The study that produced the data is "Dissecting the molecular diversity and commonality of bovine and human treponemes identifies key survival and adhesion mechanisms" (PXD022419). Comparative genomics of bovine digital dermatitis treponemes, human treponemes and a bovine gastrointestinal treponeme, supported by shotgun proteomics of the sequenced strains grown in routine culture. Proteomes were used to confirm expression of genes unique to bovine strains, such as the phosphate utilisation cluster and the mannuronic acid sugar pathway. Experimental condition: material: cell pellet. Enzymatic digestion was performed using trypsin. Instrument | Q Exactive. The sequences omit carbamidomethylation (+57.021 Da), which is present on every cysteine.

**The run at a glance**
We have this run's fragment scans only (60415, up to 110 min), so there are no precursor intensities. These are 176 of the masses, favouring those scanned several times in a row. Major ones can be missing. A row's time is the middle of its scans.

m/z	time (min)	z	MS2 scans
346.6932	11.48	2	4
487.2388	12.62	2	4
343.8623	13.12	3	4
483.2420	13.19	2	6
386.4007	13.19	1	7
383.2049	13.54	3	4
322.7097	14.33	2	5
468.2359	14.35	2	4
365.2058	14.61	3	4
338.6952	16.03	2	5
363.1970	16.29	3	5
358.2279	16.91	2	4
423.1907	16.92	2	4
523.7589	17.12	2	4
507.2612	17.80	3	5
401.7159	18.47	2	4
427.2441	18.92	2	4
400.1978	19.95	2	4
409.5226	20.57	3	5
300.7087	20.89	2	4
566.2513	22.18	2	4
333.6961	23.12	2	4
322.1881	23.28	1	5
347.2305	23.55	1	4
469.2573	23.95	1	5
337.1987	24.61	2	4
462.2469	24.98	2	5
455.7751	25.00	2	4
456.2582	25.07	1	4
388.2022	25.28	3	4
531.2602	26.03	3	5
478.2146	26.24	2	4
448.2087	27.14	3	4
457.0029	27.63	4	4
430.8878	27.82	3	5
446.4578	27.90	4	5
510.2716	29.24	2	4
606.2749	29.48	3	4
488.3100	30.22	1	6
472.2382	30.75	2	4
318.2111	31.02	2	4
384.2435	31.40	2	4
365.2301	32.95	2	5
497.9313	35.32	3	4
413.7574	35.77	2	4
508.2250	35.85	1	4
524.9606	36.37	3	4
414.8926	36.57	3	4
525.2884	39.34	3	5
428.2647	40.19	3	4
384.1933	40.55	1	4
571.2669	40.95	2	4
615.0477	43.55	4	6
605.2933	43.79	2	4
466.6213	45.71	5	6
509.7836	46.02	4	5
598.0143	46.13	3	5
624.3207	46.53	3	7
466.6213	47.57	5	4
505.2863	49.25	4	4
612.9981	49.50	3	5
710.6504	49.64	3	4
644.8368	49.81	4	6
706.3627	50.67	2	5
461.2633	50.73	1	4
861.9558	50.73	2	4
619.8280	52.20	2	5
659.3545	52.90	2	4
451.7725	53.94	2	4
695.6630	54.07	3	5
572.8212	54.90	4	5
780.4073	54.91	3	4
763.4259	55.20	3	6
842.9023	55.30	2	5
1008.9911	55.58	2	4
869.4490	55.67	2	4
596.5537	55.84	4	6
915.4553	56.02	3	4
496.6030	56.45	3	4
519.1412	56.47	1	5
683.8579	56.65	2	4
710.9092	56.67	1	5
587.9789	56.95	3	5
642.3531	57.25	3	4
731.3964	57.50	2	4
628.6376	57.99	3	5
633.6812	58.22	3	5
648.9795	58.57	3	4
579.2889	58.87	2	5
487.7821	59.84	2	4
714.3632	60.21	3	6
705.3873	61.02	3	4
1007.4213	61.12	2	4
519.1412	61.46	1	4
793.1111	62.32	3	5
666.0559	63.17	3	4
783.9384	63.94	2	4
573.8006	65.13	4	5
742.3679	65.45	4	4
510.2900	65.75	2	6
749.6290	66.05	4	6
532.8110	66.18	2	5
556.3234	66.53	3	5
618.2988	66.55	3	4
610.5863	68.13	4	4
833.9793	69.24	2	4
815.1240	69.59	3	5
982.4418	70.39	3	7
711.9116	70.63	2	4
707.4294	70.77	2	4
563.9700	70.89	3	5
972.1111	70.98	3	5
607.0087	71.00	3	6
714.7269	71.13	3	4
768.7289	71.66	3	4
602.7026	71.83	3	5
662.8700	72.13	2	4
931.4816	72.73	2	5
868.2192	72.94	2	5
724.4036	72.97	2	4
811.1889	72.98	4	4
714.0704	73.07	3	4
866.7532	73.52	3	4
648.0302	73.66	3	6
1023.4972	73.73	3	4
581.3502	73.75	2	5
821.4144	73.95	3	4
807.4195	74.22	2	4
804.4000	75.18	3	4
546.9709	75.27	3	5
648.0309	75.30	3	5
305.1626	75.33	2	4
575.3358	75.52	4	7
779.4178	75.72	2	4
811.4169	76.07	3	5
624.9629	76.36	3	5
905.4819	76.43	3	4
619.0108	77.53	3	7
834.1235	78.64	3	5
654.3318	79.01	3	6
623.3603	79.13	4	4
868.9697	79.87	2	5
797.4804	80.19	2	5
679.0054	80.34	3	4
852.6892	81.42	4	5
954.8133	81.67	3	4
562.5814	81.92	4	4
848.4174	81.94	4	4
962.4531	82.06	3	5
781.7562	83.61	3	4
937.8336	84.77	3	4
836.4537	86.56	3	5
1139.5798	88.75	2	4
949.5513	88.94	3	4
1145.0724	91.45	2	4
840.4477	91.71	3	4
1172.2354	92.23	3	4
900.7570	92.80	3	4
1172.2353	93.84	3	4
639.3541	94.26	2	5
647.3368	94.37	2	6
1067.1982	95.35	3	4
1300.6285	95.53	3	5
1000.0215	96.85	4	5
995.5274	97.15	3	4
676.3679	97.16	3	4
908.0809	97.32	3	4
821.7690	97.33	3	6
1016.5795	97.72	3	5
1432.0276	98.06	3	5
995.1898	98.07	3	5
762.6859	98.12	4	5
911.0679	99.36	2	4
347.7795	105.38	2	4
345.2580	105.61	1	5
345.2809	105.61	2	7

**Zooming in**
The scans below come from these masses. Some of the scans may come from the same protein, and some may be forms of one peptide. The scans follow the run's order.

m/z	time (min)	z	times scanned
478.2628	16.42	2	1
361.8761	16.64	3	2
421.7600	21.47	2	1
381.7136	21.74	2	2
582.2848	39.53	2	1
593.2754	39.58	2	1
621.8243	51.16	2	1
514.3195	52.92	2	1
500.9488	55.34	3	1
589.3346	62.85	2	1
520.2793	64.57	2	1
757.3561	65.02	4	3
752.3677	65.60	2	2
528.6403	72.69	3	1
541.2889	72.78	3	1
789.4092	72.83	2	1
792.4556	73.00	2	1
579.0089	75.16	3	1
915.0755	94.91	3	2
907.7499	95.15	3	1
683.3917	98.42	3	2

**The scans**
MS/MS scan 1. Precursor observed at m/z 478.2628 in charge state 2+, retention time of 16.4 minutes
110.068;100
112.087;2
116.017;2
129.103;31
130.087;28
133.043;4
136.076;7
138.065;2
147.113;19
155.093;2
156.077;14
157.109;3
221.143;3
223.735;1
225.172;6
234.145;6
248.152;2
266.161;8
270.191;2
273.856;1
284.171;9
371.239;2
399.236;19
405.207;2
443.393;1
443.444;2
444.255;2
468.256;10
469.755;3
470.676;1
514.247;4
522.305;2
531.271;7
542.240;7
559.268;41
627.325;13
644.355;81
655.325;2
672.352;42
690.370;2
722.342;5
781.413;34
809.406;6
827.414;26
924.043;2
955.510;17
Peak annotations:
imm R-NH3	112.087
y1-H2O	129.103
y1-NH3	130.087
imm C(cam)	133.043
y1	147.113
y2-H2O	266.161
b2	270.191
y2	284.171
a3	371.239
b3	399.236
b6^2+	405.207
p-NH3^2+	469.755
a4	531.271
b4-NH3	542.240
b4	559.268
a5	644.355
b5-NH3	655.325
b5	672.352
y6-H2O	781.413
b6	809.406
p	955.510
Candidate peptides:
  RLECLHK - 0.99

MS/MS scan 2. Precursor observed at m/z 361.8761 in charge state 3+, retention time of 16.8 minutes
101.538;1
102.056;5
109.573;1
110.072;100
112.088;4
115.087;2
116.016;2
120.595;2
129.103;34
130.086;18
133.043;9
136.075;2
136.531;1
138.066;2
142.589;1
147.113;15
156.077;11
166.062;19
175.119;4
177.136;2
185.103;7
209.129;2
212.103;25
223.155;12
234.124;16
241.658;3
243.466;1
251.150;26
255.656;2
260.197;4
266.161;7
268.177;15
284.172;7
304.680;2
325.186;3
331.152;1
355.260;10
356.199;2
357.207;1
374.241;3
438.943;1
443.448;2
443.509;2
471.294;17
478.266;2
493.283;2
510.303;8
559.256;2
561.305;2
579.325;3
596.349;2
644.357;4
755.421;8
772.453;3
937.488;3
Compared with scan 1, this peptide measures about 128.10 Da heavier. Recurring here: that scan's y1 and y2. Moved by the same mass: that scan's b6 to 937.488 (b7 here).
Peak annotations:
imm E	102.056
imm H	110.072
imm R-NH3	112.088
y1-H2O	129.103
y1-NH3	130.086
imm C(cam)	133.043
y2^2+	142.589
y1	147.113
b4-NH3^2+	255.656
y2-H2O	266.161
b2-NH3	268.177
y2	284.172
p-NH3^3+	356.199
y7^2+	478.266
b4-NH3	510.303
b7	937.488
Candidate peptides:
  KRLECLHK - 0.80
  another sequence or form - 0.20

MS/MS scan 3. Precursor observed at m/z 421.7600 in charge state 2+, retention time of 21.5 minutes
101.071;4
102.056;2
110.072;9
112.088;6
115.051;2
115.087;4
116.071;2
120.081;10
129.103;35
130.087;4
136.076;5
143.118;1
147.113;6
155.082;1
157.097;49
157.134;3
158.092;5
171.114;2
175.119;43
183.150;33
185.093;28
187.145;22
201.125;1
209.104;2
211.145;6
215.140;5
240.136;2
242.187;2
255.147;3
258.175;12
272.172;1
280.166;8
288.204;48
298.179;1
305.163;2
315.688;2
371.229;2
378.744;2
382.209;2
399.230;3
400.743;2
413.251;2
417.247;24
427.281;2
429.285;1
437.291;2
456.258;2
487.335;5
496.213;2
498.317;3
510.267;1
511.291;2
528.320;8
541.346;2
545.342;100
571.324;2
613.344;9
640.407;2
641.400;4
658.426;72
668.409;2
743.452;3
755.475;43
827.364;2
Peak annotations:
imm E	102.056
imm R-NH3	112.088
a2	157.097
y1-NH3	158.092
y1	175.119
int. PI-CO	183.150
b2	185.093
int. PI	211.145
int. IK	242.187
b3-H2O	280.166
y2	288.204
b3	298.179
int. IKE	371.229
y3	417.247
y4-NH3	528.320
y4	545.342
y5-NH3	641.400
y5	658.426
y6	755.475
Candidate peptides:
  SPIKELR - 0.99

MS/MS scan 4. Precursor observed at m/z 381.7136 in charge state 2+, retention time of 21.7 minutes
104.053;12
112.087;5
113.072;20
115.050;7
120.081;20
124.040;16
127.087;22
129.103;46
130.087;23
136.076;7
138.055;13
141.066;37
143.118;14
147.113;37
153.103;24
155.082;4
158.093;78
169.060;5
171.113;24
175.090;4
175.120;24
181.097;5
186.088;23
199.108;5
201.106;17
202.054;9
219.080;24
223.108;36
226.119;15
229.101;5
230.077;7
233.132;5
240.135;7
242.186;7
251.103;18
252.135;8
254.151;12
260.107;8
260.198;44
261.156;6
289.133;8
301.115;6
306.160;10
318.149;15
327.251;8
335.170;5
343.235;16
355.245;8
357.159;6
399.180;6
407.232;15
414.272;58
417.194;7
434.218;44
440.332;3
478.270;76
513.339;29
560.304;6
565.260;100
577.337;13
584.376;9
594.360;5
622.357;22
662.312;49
Peak annotations:
imm M	104.053
y1-H2O	129.103
y1-NH3	130.087
y1	147.113
a2	158.093
b2-NH3	169.060
b2	186.088
y2-H2O	242.186
y2	260.198
int. VAM[+15.9949]	318.149
y3-CH4SO	343.235
y3	407.232
y4-CH4SO	414.272
y4	478.270
y5-CH4SO	513.339
y5	577.337
y6-CH4SO	584.376
Candidate peptides:
  NAVAM[+15.9949]LK - 0.99

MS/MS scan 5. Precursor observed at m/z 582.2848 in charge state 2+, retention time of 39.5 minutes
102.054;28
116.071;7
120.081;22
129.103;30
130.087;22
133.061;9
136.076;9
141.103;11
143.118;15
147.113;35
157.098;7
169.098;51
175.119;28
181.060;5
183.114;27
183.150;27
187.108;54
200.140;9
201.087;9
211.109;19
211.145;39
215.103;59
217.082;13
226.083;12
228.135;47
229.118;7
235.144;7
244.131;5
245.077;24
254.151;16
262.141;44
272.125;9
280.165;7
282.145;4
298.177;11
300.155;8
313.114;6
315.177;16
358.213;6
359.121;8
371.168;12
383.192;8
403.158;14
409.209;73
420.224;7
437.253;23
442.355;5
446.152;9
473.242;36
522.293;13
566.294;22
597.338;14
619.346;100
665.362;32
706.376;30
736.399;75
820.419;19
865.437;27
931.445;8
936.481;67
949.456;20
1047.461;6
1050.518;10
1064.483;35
Peak annotations:
imm E	102.054
imm F	120.081
y1-H2O	129.103
y1-NH3	130.087
y1	147.113
a2	187.108
b2	215.103
y2-H2O	244.131
y2	262.141
int. SPL-H2O	280.165
int. SPL	298.177
int. PLF	358.213
int. DEN	359.121
y3	409.209
int. DENS	446.152
int. PLFD	473.242
y4	522.293
y5	619.346
y6	706.376
y7	820.419
y8-H2O	931.445
y8	949.456
y9-NH3	1047.461
y9	1064.483
Candidate peptides:
  VDENSPLFDK - 0.99
Apparently also in the isolation window: LNAEAVEYVR [z=2] - y1 175.119, b2 228.135, y3 437.253, y4 566.294, y5 665.362, y6 736.399, y7 865.437, y8 936.481, y9 1050.518

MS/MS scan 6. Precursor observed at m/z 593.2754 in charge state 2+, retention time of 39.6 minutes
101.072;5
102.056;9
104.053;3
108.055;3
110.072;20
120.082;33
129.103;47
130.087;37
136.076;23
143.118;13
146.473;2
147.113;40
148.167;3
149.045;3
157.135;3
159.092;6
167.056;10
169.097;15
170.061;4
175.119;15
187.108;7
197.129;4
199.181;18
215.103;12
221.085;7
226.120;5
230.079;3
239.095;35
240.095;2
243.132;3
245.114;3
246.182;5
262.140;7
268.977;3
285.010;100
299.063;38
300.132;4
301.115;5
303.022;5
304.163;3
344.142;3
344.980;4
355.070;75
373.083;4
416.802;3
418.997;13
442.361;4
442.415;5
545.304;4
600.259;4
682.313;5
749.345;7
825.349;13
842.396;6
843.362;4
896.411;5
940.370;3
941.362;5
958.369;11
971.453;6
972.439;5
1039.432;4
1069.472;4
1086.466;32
Peak annotations:
imm E	102.056
imm F	120.082
y1-H2O	129.103
y1-NH3	130.087
y1	147.113
a2	187.108
b2	215.103
b3	344.142
y7	842.396
y8	971.453
b9	1039.432
y9	1086.466
Candidate peptides:
  VDENSPLFDK and a sodium ion in place of a proton (+21.982 Da), position not fixed by the fragments - 0.30
  another sequence or form - 0.70

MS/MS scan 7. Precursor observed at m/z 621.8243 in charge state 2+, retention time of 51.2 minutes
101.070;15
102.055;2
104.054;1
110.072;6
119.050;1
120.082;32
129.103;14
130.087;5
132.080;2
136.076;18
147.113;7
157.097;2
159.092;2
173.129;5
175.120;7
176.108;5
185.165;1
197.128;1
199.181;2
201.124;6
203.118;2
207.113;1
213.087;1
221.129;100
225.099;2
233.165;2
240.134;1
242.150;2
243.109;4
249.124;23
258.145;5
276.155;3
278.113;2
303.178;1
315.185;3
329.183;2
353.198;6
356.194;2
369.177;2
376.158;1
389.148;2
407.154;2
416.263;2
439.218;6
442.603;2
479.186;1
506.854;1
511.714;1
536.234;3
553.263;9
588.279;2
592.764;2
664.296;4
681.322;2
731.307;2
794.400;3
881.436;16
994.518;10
Peak annotations:
imm Q	101.070
imm E	102.055
imm F	120.082
y1-H2O	129.103
y1-NH3	130.087
imm Y	136.076
y1	147.113
int. LS-CO	173.129
int. LS	201.124
a2	221.129
int. LQ	242.150
int. QN	243.109
b2	249.124
y2-H2O	258.145
y2	276.155
int. NY	278.113
int. SLQ	329.183
int. LQN	356.194
int. NYE-H2O	389.148
int. NYE	407.154
y3	439.218
y4-NH3	536.234
y4	553.263
y5-NH3	664.296
y5	681.322
y6	794.400
y7	881.436
y8	994.518
Candidate peptides:
  TFLSLQNYEK - 0.99

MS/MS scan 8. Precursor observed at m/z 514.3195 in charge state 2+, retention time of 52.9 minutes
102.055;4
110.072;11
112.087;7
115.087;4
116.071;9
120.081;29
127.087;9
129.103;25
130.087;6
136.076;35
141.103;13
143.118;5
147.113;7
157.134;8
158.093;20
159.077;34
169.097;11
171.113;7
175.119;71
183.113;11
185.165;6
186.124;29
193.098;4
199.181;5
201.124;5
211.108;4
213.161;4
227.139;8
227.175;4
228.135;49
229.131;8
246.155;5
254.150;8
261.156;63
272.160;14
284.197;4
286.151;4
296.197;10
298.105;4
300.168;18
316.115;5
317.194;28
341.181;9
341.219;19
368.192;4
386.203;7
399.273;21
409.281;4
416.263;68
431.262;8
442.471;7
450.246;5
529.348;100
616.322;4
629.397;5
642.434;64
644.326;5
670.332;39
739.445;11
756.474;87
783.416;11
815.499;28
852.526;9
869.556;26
Peak annotations:
imm R-NH3	112.087
int. VA-CO	143.118
y1-NH3	158.093
b2	159.077
int. VA	171.113
y1	175.119
int. LV-CO	185.165
int. LL-CO	199.181
int. LV	213.161
int. LL	227.175
int. LN	228.135
y2-NH3	229.131
y2	246.155
b3-H2O	254.150
b3	272.160
int. LVA	284.197
y3-NH3	300.168
y3	317.194
int. LNL	341.219
b4-H2O	368.192
b4	386.203
y4	416.263
y5	529.348
y6	642.434
y7-NH3	739.445
y7	756.474
y8-NH3	852.526
y8	869.556
Candidate peptides:
  SALNLLVAAR - 0.99
Apparently also in the isolation window: SKEGEIIIGYFQR [z=3] - y3 450.246, b6 644.326, y5 670.332, y6 783.416

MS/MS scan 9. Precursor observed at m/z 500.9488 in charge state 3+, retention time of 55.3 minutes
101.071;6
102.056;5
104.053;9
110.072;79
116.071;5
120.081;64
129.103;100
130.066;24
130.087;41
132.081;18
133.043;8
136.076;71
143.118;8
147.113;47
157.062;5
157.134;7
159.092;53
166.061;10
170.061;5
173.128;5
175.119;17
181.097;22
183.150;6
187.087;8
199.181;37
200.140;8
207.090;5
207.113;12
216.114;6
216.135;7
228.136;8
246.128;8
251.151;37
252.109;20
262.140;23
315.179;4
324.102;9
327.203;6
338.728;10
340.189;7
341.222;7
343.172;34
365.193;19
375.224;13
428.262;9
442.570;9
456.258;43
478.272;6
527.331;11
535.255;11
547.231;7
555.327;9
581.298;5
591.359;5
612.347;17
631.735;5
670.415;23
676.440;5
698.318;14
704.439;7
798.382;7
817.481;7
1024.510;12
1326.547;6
Peak annotations:
imm H	110.072
y1-H2O	129.103
y1-NH3	130.087
imm C(cam)	133.043
imm Y	136.076
y1	147.113
a2	199.181
y2	262.140
int. NLV	327.203
int. LHN	365.193
y3	375.224
y4	535.255
y9^2+	581.298
b5	591.359
y5	698.318
b6	704.439
y8	1024.510
Candidate peptides:
  ILLHNLVYCLDK - 0.99
Apparently also in the isolation window: RGELVGWSSSKFPIELAK [z=4] - b3 343.172, b4 456.258, b5 555.327, b6 612.347, y6 670.415, y7 817.481

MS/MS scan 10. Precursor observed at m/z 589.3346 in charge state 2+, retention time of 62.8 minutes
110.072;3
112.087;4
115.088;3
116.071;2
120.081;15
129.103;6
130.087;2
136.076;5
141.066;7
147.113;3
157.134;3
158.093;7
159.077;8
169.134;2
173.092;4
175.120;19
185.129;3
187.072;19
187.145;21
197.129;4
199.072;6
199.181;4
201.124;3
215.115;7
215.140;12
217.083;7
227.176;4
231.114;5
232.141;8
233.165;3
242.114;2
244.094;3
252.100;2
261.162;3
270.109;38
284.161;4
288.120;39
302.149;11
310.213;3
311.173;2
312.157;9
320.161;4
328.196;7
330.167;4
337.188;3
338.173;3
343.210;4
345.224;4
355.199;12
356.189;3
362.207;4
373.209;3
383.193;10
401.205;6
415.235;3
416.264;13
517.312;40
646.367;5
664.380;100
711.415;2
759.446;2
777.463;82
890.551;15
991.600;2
Peak annotations:
imm R-NH3	112.087
imm F	120.081
int. AL-CO	157.134
y1-NH3	158.093
a2	159.077
int. TA	173.092
y1	175.120
int. AL	185.129
b2	187.072
int. TL-CO	187.145
int. TL-H2O	197.129
int. DT-H2O	199.072
int. LL-CO	199.181
y2-NH3	215.115
int. TL	215.140
int. DT	217.083
int. LL	227.176
y2	232.141
int. LF-CO	233.165
int. LF	261.162
b3-H2O	270.109
b3	288.120
int. FTA-H2O	302.149
int. DTL-H2O	312.157
int. FTA	320.161
y3-NH3	328.196
int. DTL	330.167
y3	345.224
int. LFT	362.207
a4	373.209
b4-H2O	383.193
b4	401.205
y4	416.264
y5	517.312
y6-H2O	646.367
y6	664.380
y7	777.463
y8	890.551
y9	991.600
Candidate peptides:
  ADTLLFTALGR - 0.99

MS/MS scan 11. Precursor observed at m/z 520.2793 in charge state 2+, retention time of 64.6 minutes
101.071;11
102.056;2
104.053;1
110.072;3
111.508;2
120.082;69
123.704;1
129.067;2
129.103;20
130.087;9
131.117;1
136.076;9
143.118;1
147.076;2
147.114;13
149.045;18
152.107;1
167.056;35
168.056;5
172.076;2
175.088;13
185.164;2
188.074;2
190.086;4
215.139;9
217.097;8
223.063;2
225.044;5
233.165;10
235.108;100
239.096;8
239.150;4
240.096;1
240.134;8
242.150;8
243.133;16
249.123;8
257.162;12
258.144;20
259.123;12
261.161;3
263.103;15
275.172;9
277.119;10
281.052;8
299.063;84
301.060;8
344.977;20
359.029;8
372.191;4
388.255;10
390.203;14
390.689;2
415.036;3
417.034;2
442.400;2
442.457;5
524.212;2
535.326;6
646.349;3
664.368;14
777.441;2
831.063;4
Peak annotations:
imm Q	101.071
imm E	102.056
imm F	120.082
y1-H2O	129.103
y1-NH3	130.087
y1	147.114
a2	235.108
y2-H2O	257.162
y2-NH3	258.144
b2	263.103
y2	275.172
int. FIE-H2O	372.191
y3	388.255
int. FIE	390.203
y4	535.326
y5	664.368
Candidate peptides:
  DFIEFLQK - 0.99

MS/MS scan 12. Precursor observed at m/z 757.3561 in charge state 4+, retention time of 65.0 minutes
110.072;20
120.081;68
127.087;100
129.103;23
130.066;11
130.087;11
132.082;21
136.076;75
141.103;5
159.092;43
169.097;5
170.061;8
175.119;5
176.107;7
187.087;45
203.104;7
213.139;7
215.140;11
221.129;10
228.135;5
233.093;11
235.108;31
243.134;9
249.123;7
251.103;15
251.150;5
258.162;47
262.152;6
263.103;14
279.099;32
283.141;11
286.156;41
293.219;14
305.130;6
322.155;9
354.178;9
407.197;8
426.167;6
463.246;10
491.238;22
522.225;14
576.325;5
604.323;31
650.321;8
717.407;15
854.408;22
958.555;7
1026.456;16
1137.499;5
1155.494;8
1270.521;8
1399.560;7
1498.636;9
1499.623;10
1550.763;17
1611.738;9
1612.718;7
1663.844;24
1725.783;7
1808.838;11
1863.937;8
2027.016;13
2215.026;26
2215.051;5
Peak annotations:
imm H	110.072
imm F	120.081
y1-H2O	129.103
y2-NH3^2+	130.066
y1-NH3	130.087
imm Y	136.076
int. PA-CO	141.103
imm W	159.092
int. PA	169.097
int. FT-CO	221.129
int. DF-CO	235.108
int. FT	249.123
int. YD-CO	251.103
int. HL	251.150
a2	258.162
int. DF	263.103
int. YD	279.099
int. PAN	283.141
b2	286.156
int. PANA	354.178
y3	407.197
int. YDF	426.167
int. PANAH	491.238
y4	522.225
int. PANAHL	604.323
y5	650.321
y7	854.408
y9	1026.456
y10-H2O	1137.499
y10	1155.494
y11	1270.521
y12	1399.560
y13	1498.636
y14	1611.738
y20	2215.026
Candidate peptides:
  VWYDFTPANAHLIVEDEGDGFKDMEK - 0.90

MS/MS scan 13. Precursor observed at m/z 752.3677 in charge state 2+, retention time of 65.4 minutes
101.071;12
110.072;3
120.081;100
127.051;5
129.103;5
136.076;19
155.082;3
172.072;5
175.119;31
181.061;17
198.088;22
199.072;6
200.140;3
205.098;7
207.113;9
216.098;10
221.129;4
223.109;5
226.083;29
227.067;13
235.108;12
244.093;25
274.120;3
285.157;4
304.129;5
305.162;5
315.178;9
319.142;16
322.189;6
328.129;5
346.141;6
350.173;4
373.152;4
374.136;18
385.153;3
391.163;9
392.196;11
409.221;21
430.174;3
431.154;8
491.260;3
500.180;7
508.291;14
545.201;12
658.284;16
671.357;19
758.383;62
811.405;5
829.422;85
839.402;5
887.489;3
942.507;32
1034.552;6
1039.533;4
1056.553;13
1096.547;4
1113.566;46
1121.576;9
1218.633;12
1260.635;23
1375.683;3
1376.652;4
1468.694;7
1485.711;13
Peak annotations:
a1	101.071
imm F	120.081
imm Y	136.076
int. GN	172.072
y1	175.119
int. FG	205.098
int. SF-CO	207.113
a2	216.098
b2-H2O	226.083
b2-NH3	227.067
int. SF	235.108
b2	244.093
int. GNL	285.157
y2-NH3	305.162
int. FGN	319.142
y2	322.189
int. SYV	350.173
b3-H2O	373.152
b3-NH3	374.136
b3	391.163
y3-NH3	392.196
y3	409.221
b4-H2O	430.174
b4-NH3	431.154
y4-NH3	491.260
y4	508.291
b5-NH3	545.201
b6-NH3	658.284
y5	671.357
y6	758.383
y7-H2O	811.405
y7	829.422
y8	942.507
y9-NH3	1039.533
y9	1056.553
y10-NH3	1096.547
y10	1113.566
y11	1260.635
y12	1375.683
Candidate peptides:
  QDFGNLASYVSFR - 0.99

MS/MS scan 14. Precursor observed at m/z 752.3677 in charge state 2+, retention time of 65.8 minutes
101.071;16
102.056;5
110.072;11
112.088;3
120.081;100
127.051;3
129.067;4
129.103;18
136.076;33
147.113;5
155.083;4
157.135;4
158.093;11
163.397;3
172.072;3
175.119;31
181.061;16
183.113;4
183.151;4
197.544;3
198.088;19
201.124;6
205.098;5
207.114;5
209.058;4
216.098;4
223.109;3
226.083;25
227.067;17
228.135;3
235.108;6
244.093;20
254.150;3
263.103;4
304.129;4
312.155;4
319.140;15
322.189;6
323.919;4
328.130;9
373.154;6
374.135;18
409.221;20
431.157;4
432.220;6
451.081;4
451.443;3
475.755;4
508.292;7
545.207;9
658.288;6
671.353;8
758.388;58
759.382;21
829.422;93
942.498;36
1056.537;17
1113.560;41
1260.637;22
Same precursor as scan 13 and at about the same time. The peaks in common include that scan's y4, y5, y6, y7, y8, y9, y10 and y11.
Peak annotations:
a1	101.071
imm R-NH3	112.088
imm F	120.081
imm Y	136.076
y1-NH3	158.093
int. GN	172.072
y1	175.119
int. FG	205.098
int. SF-CO	207.114
a2	216.098
b2-H2O	226.083
b2-NH3	227.067
int. NL	228.135
int. SF	235.108
b2	244.093
int. DF	263.103
int. FGN	319.140
y2	322.189
b3-H2O	373.154
b3-NH3	374.135
y3	409.221
b4-NH3	431.157
y4	508.292
b5-NH3	545.207
b6-NH3	658.288
y5	671.353
y6	758.388
y7	829.422
y8	942.498
y9	1056.537
y10	1113.560
y11	1260.637
Candidate peptides:
  QDFGNLASYVSFR - 0.99

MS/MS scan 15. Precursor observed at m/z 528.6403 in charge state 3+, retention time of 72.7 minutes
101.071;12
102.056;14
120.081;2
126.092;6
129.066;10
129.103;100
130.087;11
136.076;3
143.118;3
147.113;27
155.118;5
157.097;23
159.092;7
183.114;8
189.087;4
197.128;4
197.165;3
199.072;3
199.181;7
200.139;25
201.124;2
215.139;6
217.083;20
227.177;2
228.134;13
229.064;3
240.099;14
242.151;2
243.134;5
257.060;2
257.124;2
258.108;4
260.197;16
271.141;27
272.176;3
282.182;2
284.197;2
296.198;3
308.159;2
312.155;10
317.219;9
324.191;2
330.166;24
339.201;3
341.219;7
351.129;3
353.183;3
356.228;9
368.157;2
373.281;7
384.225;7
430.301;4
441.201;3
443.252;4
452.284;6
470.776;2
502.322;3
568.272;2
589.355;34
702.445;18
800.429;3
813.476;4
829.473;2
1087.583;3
Peak annotations:
imm Q	101.071
imm E	102.056
a2	129.103
y1-NH3	130.087
y1	147.113
b2	157.097
int. IS-H2O	183.114
int. SE-CO	189.087
int. SE-H2O	199.072
int. LL-CO	199.181
int. NL-CO	200.139
int. IS	201.124
int. LE-CO	215.139
int. SE	217.083
int. LL	227.177
int. NL	228.134
int. EQ-H2O	240.099
int. QI	242.151
int. LE	243.134
int. QQ	257.124
int. EQ	258.108
y2	260.197
b3	271.141
int. ISE-H2O	312.155
int. ISE	330.166
int. NLL	341.219
a4	356.228
y3	373.281
b4	384.225
int. ISEI	443.252
y8-H2O^2+	470.776
y4	502.322
y5	589.355
y6	702.445
y7-NH3	813.476
Candidate peptides:
  GVNLLEQQISEIIK - 0.99

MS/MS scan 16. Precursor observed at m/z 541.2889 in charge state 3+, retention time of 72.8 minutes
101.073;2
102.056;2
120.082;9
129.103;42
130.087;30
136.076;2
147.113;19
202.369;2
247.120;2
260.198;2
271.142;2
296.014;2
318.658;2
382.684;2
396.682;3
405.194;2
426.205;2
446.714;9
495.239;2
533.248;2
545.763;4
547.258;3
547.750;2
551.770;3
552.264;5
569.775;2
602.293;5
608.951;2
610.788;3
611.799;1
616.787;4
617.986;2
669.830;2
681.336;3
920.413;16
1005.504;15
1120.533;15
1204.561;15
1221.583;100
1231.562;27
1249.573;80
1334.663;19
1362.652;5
Peak annotations:
imm Q	101.073
imm E	102.056
a2	129.103
y1-NH3	130.087
y1	147.113
y2	260.198
b3	271.142
b8	920.413
b10	1120.533
y10-NH3	1221.583
b11-H2O	1231.562
b11	1249.573
y11-NH3	1334.663
b12	1362.652
Candidate peptides:
  GVNLLEQQISEIIK + a calcium ion in place of two protons (+37.947 Da) (site open) - 0.25
  another sequence or form - 0.75

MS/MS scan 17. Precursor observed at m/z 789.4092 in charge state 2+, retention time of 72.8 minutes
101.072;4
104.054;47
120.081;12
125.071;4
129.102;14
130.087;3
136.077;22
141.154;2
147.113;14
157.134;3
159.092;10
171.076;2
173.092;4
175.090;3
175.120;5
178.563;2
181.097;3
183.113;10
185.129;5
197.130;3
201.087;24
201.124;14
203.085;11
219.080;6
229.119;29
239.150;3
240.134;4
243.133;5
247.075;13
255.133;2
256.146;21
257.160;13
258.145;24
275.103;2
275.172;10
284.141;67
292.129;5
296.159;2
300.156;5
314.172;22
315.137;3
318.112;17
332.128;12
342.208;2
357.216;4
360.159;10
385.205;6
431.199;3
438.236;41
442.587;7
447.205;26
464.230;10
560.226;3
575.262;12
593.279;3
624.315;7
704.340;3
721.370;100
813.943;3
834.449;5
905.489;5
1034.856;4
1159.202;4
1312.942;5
Peak annotations:
imm Q	101.072
imm M	104.054
y1-H2O	129.102
y1-NH3	130.087
imm Y	136.077
y1	147.113
int. LA-CO	157.134
imm W	159.092
int. AE-CO	173.092
int. MA-CO	175.090
int. LA	185.129
int. AE	201.087
a2	201.124
int. MA	203.085
int. DM-CO	219.080
b2	229.119
int. EL	243.133
int. DM	247.075
int. PW-CO	256.146
y2-H2O	257.160
y2-NH3	258.145
y2	275.172
int. PW	284.141
int. YQ	292.129
int. AEL-H2O	296.159
int. AEL	314.172
int. DMA	318.112
int. MAE	332.128
b3	360.159
b4	431.199
y3	438.236
int. PWY	447.205
int. PWYQ	575.262
y4	624.315
y5-NH3	704.340
y5	721.370
y6	834.449
y7	905.489
Candidate peptides:
  LDMAELAIPWYQK - 0.99

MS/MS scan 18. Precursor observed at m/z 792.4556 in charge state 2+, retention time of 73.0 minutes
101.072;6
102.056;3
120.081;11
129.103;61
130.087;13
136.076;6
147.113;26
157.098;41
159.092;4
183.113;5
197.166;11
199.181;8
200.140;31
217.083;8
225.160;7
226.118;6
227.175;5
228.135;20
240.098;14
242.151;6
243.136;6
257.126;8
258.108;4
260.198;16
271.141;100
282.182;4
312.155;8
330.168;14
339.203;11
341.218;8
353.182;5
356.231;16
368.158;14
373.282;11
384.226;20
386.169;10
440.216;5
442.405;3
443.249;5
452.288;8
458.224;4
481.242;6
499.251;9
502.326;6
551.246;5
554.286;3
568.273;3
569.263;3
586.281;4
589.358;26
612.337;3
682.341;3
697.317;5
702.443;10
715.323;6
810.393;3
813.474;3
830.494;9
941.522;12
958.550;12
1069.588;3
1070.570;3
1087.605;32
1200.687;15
Same neutral mass as scan 15, at another charge and at about the same time. Shared peaks include scan 15's b3, b4, y1, y2, y3, y4, y5 and y6.
Peak annotations:
imm Q	101.072
imm E	102.056
a2	129.103
y1-NH3	130.087
y1	147.113
b2	157.098
int. LL-CO	199.181
int. NL-CO	200.140
int. SE	217.083
int. LL	227.175
int. NL	228.135
int. EQ-H2O	240.098
int. QI	242.151
int. LE	243.136
int. QQ	257.126
int. EQ	258.108
y2	260.198
b3	271.141
int. ISE-H2O	312.155
int. ISE	330.168
int. NLL	341.218
a4	356.231
int. EQQ-H2O	368.158
y3	373.282
b4	384.226
int. EQQ	386.169
int. ISEI	443.249
int. QISE	458.224
int. LEQQ	499.251
y4	502.326
y5	589.358
y6	702.443
y7-NH3	813.474
y7	830.494
y8	958.550
y9-H2O	1069.588
y9-NH3	1070.570
y9	1087.605
y10	1200.687
Candidate peptides:
  GVNLLEQQISEIIK - 0.99

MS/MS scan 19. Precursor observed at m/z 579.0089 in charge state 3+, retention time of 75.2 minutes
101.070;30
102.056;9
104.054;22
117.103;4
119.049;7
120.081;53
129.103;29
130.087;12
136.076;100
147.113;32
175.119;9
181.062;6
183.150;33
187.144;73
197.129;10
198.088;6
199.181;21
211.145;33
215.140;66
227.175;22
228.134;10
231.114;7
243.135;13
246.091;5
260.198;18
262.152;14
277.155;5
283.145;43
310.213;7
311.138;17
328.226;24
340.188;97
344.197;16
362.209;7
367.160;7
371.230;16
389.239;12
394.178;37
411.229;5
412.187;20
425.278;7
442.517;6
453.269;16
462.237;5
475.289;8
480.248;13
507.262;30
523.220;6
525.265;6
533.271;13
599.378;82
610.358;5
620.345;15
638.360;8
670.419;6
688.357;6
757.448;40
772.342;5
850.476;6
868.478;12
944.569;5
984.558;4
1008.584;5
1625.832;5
Peak annotations:
imm Q	101.070
imm E	102.056
imm F	120.081
y1-H2O	129.103
y1-NH3	130.087
imm Y	136.076
y1	147.113
int. PL-CO	183.150
int. TL-CO	187.144
int. TL-H2O	197.129
int. LL-CO	199.181
int. PL	211.145
int. TL	215.140
int. LL	227.175
int. VQ	228.134
int. LE	243.135
y2	260.198
a2	283.145
int. TLL-H2O	310.213
b2	311.138
int. TLL	328.226
int. PLE	340.188
int. FTL-H2O	344.197
int. FTL	362.209
y3-H2O	371.230
y3	389.239
b3-H2O	394.178
b3	412.187
int. PLEI	453.269
int. FTLL	475.289
b4-H2O	507.262
b4	525.265
y5	599.378
a5	610.358
b5-H2O	620.345
b5	638.360
y6	670.419
y7	757.448
y8-NH3	868.478
y9	984.558
Candidate peptides:
  YFTLLIVQSAPLEIK - 0.99

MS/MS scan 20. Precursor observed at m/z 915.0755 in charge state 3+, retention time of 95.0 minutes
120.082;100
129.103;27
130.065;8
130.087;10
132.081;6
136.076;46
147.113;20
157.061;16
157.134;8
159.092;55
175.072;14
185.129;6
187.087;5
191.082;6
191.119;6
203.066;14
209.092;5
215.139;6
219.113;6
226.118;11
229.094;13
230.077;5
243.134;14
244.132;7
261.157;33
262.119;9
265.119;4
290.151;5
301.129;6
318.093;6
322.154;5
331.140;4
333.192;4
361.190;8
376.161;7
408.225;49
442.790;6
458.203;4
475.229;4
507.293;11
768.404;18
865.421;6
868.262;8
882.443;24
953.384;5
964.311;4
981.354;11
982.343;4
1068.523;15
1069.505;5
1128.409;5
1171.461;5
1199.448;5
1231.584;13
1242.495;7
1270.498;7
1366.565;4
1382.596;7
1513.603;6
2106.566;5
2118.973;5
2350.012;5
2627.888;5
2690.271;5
Peak annotations:
imm F	120.082
y1-H2O	129.103
y1-NH3	130.087
imm Y	136.076
y1	147.113
int. AL-CO	157.134
imm W	159.092
a2	175.072
int. AL	185.129
int. FA-CO	191.119
b2	203.066
int. LE-CO	215.139
int. FA	219.113
int. GGN	229.094
int. DN	230.077
int. LE	243.134
y2-NH3	244.132
y2	261.157
int. FN	262.119
int. FAA	290.151
int. WN	301.129
b3	318.093
int. VFN	361.190
int. NGGF	376.161
y3	408.225
y4	507.293
y7	768.404
y8-NH3	865.421
b9	868.262
y8	882.443
b10	981.354
y9	1068.523
b11	1128.409
a12	1171.461
b12	1199.448
y10	1231.584
a13	1242.495
b13	1270.498
b14-NH3	1366.565
Candidate peptides:
  SDDNDGGNALFAALEYWNGGFVFNK with a sodium ion in place of a proton (+21.982 Da); the site is not settled - 0.90

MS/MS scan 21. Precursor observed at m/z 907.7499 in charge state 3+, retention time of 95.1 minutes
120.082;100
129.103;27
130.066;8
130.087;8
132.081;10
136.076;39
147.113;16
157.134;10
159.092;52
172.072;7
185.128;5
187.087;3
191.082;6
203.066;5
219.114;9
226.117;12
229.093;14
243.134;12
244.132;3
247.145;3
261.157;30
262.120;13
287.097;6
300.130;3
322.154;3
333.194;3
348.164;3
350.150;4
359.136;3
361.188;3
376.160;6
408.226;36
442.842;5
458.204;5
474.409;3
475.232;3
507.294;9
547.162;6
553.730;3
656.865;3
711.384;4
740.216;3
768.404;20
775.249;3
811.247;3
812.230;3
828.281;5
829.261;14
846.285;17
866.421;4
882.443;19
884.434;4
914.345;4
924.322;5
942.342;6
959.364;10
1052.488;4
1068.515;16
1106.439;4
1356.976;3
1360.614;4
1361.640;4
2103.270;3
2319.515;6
Against scan 20, the neutral mass is about 21.98 Da lighter. Shared peaks include that scan's b2, y1, y2, y3, y4, y7, y8 and y9. Moved by the same mass: that scan's b9 to 846.285, b10 to 959.364, b11 to 1106.439.
Peak annotations:
imm F	120.082
y1-H2O	129.103
y1-NH3	130.087
imm Y	136.076
y1	147.113
int. AL-CO	157.134
imm W	159.092
int. GN	172.072
int. AL	185.128
b2	203.066
int. FA	219.114
int. GGN	229.093
int. LE	243.134
y2-NH3	244.132
int. FV	247.145
y2	261.157
int. FN	262.120
int. NDG	287.097
int. GGNA	300.130
int. YW-CO	322.154
int. YW	350.150
int. VFN	361.188
int. NGGF	376.160
y3	408.226
y4	507.294
b5	547.162
y6	711.384
y7	768.404
b8	775.249
b9-H2O	828.281
b9-NH3	829.261
b9	846.285
y8	882.443
b10-NH3	942.342
b10	959.364
y9	1068.515
b11	1106.439
y11	1360.614
Candidate peptides:
  SDDNDGGNALFAALEYWNGGFVFNK - 0.99

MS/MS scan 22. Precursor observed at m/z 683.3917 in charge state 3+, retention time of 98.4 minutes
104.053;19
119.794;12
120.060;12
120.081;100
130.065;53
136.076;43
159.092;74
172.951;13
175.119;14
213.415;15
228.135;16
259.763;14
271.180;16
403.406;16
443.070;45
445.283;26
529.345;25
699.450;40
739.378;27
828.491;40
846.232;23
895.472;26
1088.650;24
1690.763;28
Peak annotations:
imm F	120.081
imm Y	136.076
y1	175.119
b2	228.135
int. ALFI	445.283
y4	529.345
y6	699.450
y7	828.491
y9	1088.650
Candidate peptides:
  LNTGYLNALFIEAVQILR - 0.90

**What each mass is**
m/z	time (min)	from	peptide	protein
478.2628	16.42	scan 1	RLECLHK	Uncharacterized protein (A0A0B7H068)
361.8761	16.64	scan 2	KRLECLHK (uncertain)	Uncharacterized protein (A0A0B7H068), if the peptide is right
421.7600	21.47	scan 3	SPIKELR	Uncharacterized protein (A0A0B7H068)
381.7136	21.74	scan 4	NAVAM[+15.9949]LK	Uncharacterized protein (A0A0B7H068)
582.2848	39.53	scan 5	VDENSPLFDK	Uncharacterized protein (A0A0B7H068)
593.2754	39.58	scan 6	VDENSPLFDK + a sodium ion in place of a proton (+21.982 Da) (site open) (only a guess)	Uncharacterized protein (A0A0B7H068), if the peptide is right
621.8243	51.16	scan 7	TFLSLQNYEK	TPR repeat-containing protein TP_0095 (A0A0B7GRR9)
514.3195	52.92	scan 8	SALNLLVAAR	TPR repeat-containing protein TP_0095 (A0A0B7GRR9)
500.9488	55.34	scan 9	ILLHNLVYCLDK	TPR repeat-containing protein TP_0095 (A0A0B7GRR9)
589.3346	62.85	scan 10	ADTLLFTALGR	TPR repeat-containing protein TP_0095 (A0A0B7GRR9)
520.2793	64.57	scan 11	DFIEFLQK	TPR repeat-containing protein TP_0095 (A0A0B7GRR9)
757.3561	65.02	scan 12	VWYDFTPANAHLIVEDEGDGFKDMEK	Uncharacterized protein (A0A0B7H068)
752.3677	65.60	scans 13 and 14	QDFGNLASYVSFR	Uncharacterized protein (A0A0B7H068)
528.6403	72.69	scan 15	GVNLLEQQISEIIK	Uncharacterized protein (A0A0B7H068)
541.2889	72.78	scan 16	GVNLLEQQISEIIK with a calcium ion in place of two protons (+37.947 Da) (unlocalised) (only a guess)	Uncharacterized protein (A0A0B7H068), if the peptide is right
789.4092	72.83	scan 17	LDMAELAIPWYQK	TPR repeat-containing protein TP_0095 (A0A0B7GRR9)
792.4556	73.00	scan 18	GVNLLEQQISEIIK	Uncharacterized protein (A0A0B7H068)
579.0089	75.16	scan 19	YFTLLIVQSAPLEIK	Uncharacterized protein (A0A0B7H068)
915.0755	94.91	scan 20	SDDNDGGNALFAALEYWNGGFVFNK, carrying a sodium ion in place of a proton (+21.982 Da) at an undetermined site	Uncharacterized protein (A0A0B7H068)
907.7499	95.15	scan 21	SDDNDGGNALFAALEYWNGGFVFNK	Uncharacterized protein (A0A0B7H068)
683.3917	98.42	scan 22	LNTGYLNALFIEAVQILR	TPR repeat-containing protein TP_0095 (A0A0B7GRR9)

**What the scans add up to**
- Scans 1, 3, 4, 5, 12, 13, 14, 15, 18, 19, 20 and 21: 9 peptides of Uncharacterized protein (TPHV1_40128, A0A0B7H068, Treponema phagedenis). These scans cover residues 2-18, 35-63, 80-105, 113-132, 136-160 and 163-169 of its 181 residues. Scans 2, 6 and 16 may belong here too.
- Scans 7, 8, 9, 10, 11, 17 and 22: 7 peptides of TPR repeat-containing protein TP_0095 (FUT82_03915, A0A0B7GRR9, Treponema phagedenis). These scans cover residues 94-103, 155-172, 401-411, 416-428, 476-483, 539-550 and 556-565 of its 622 residues.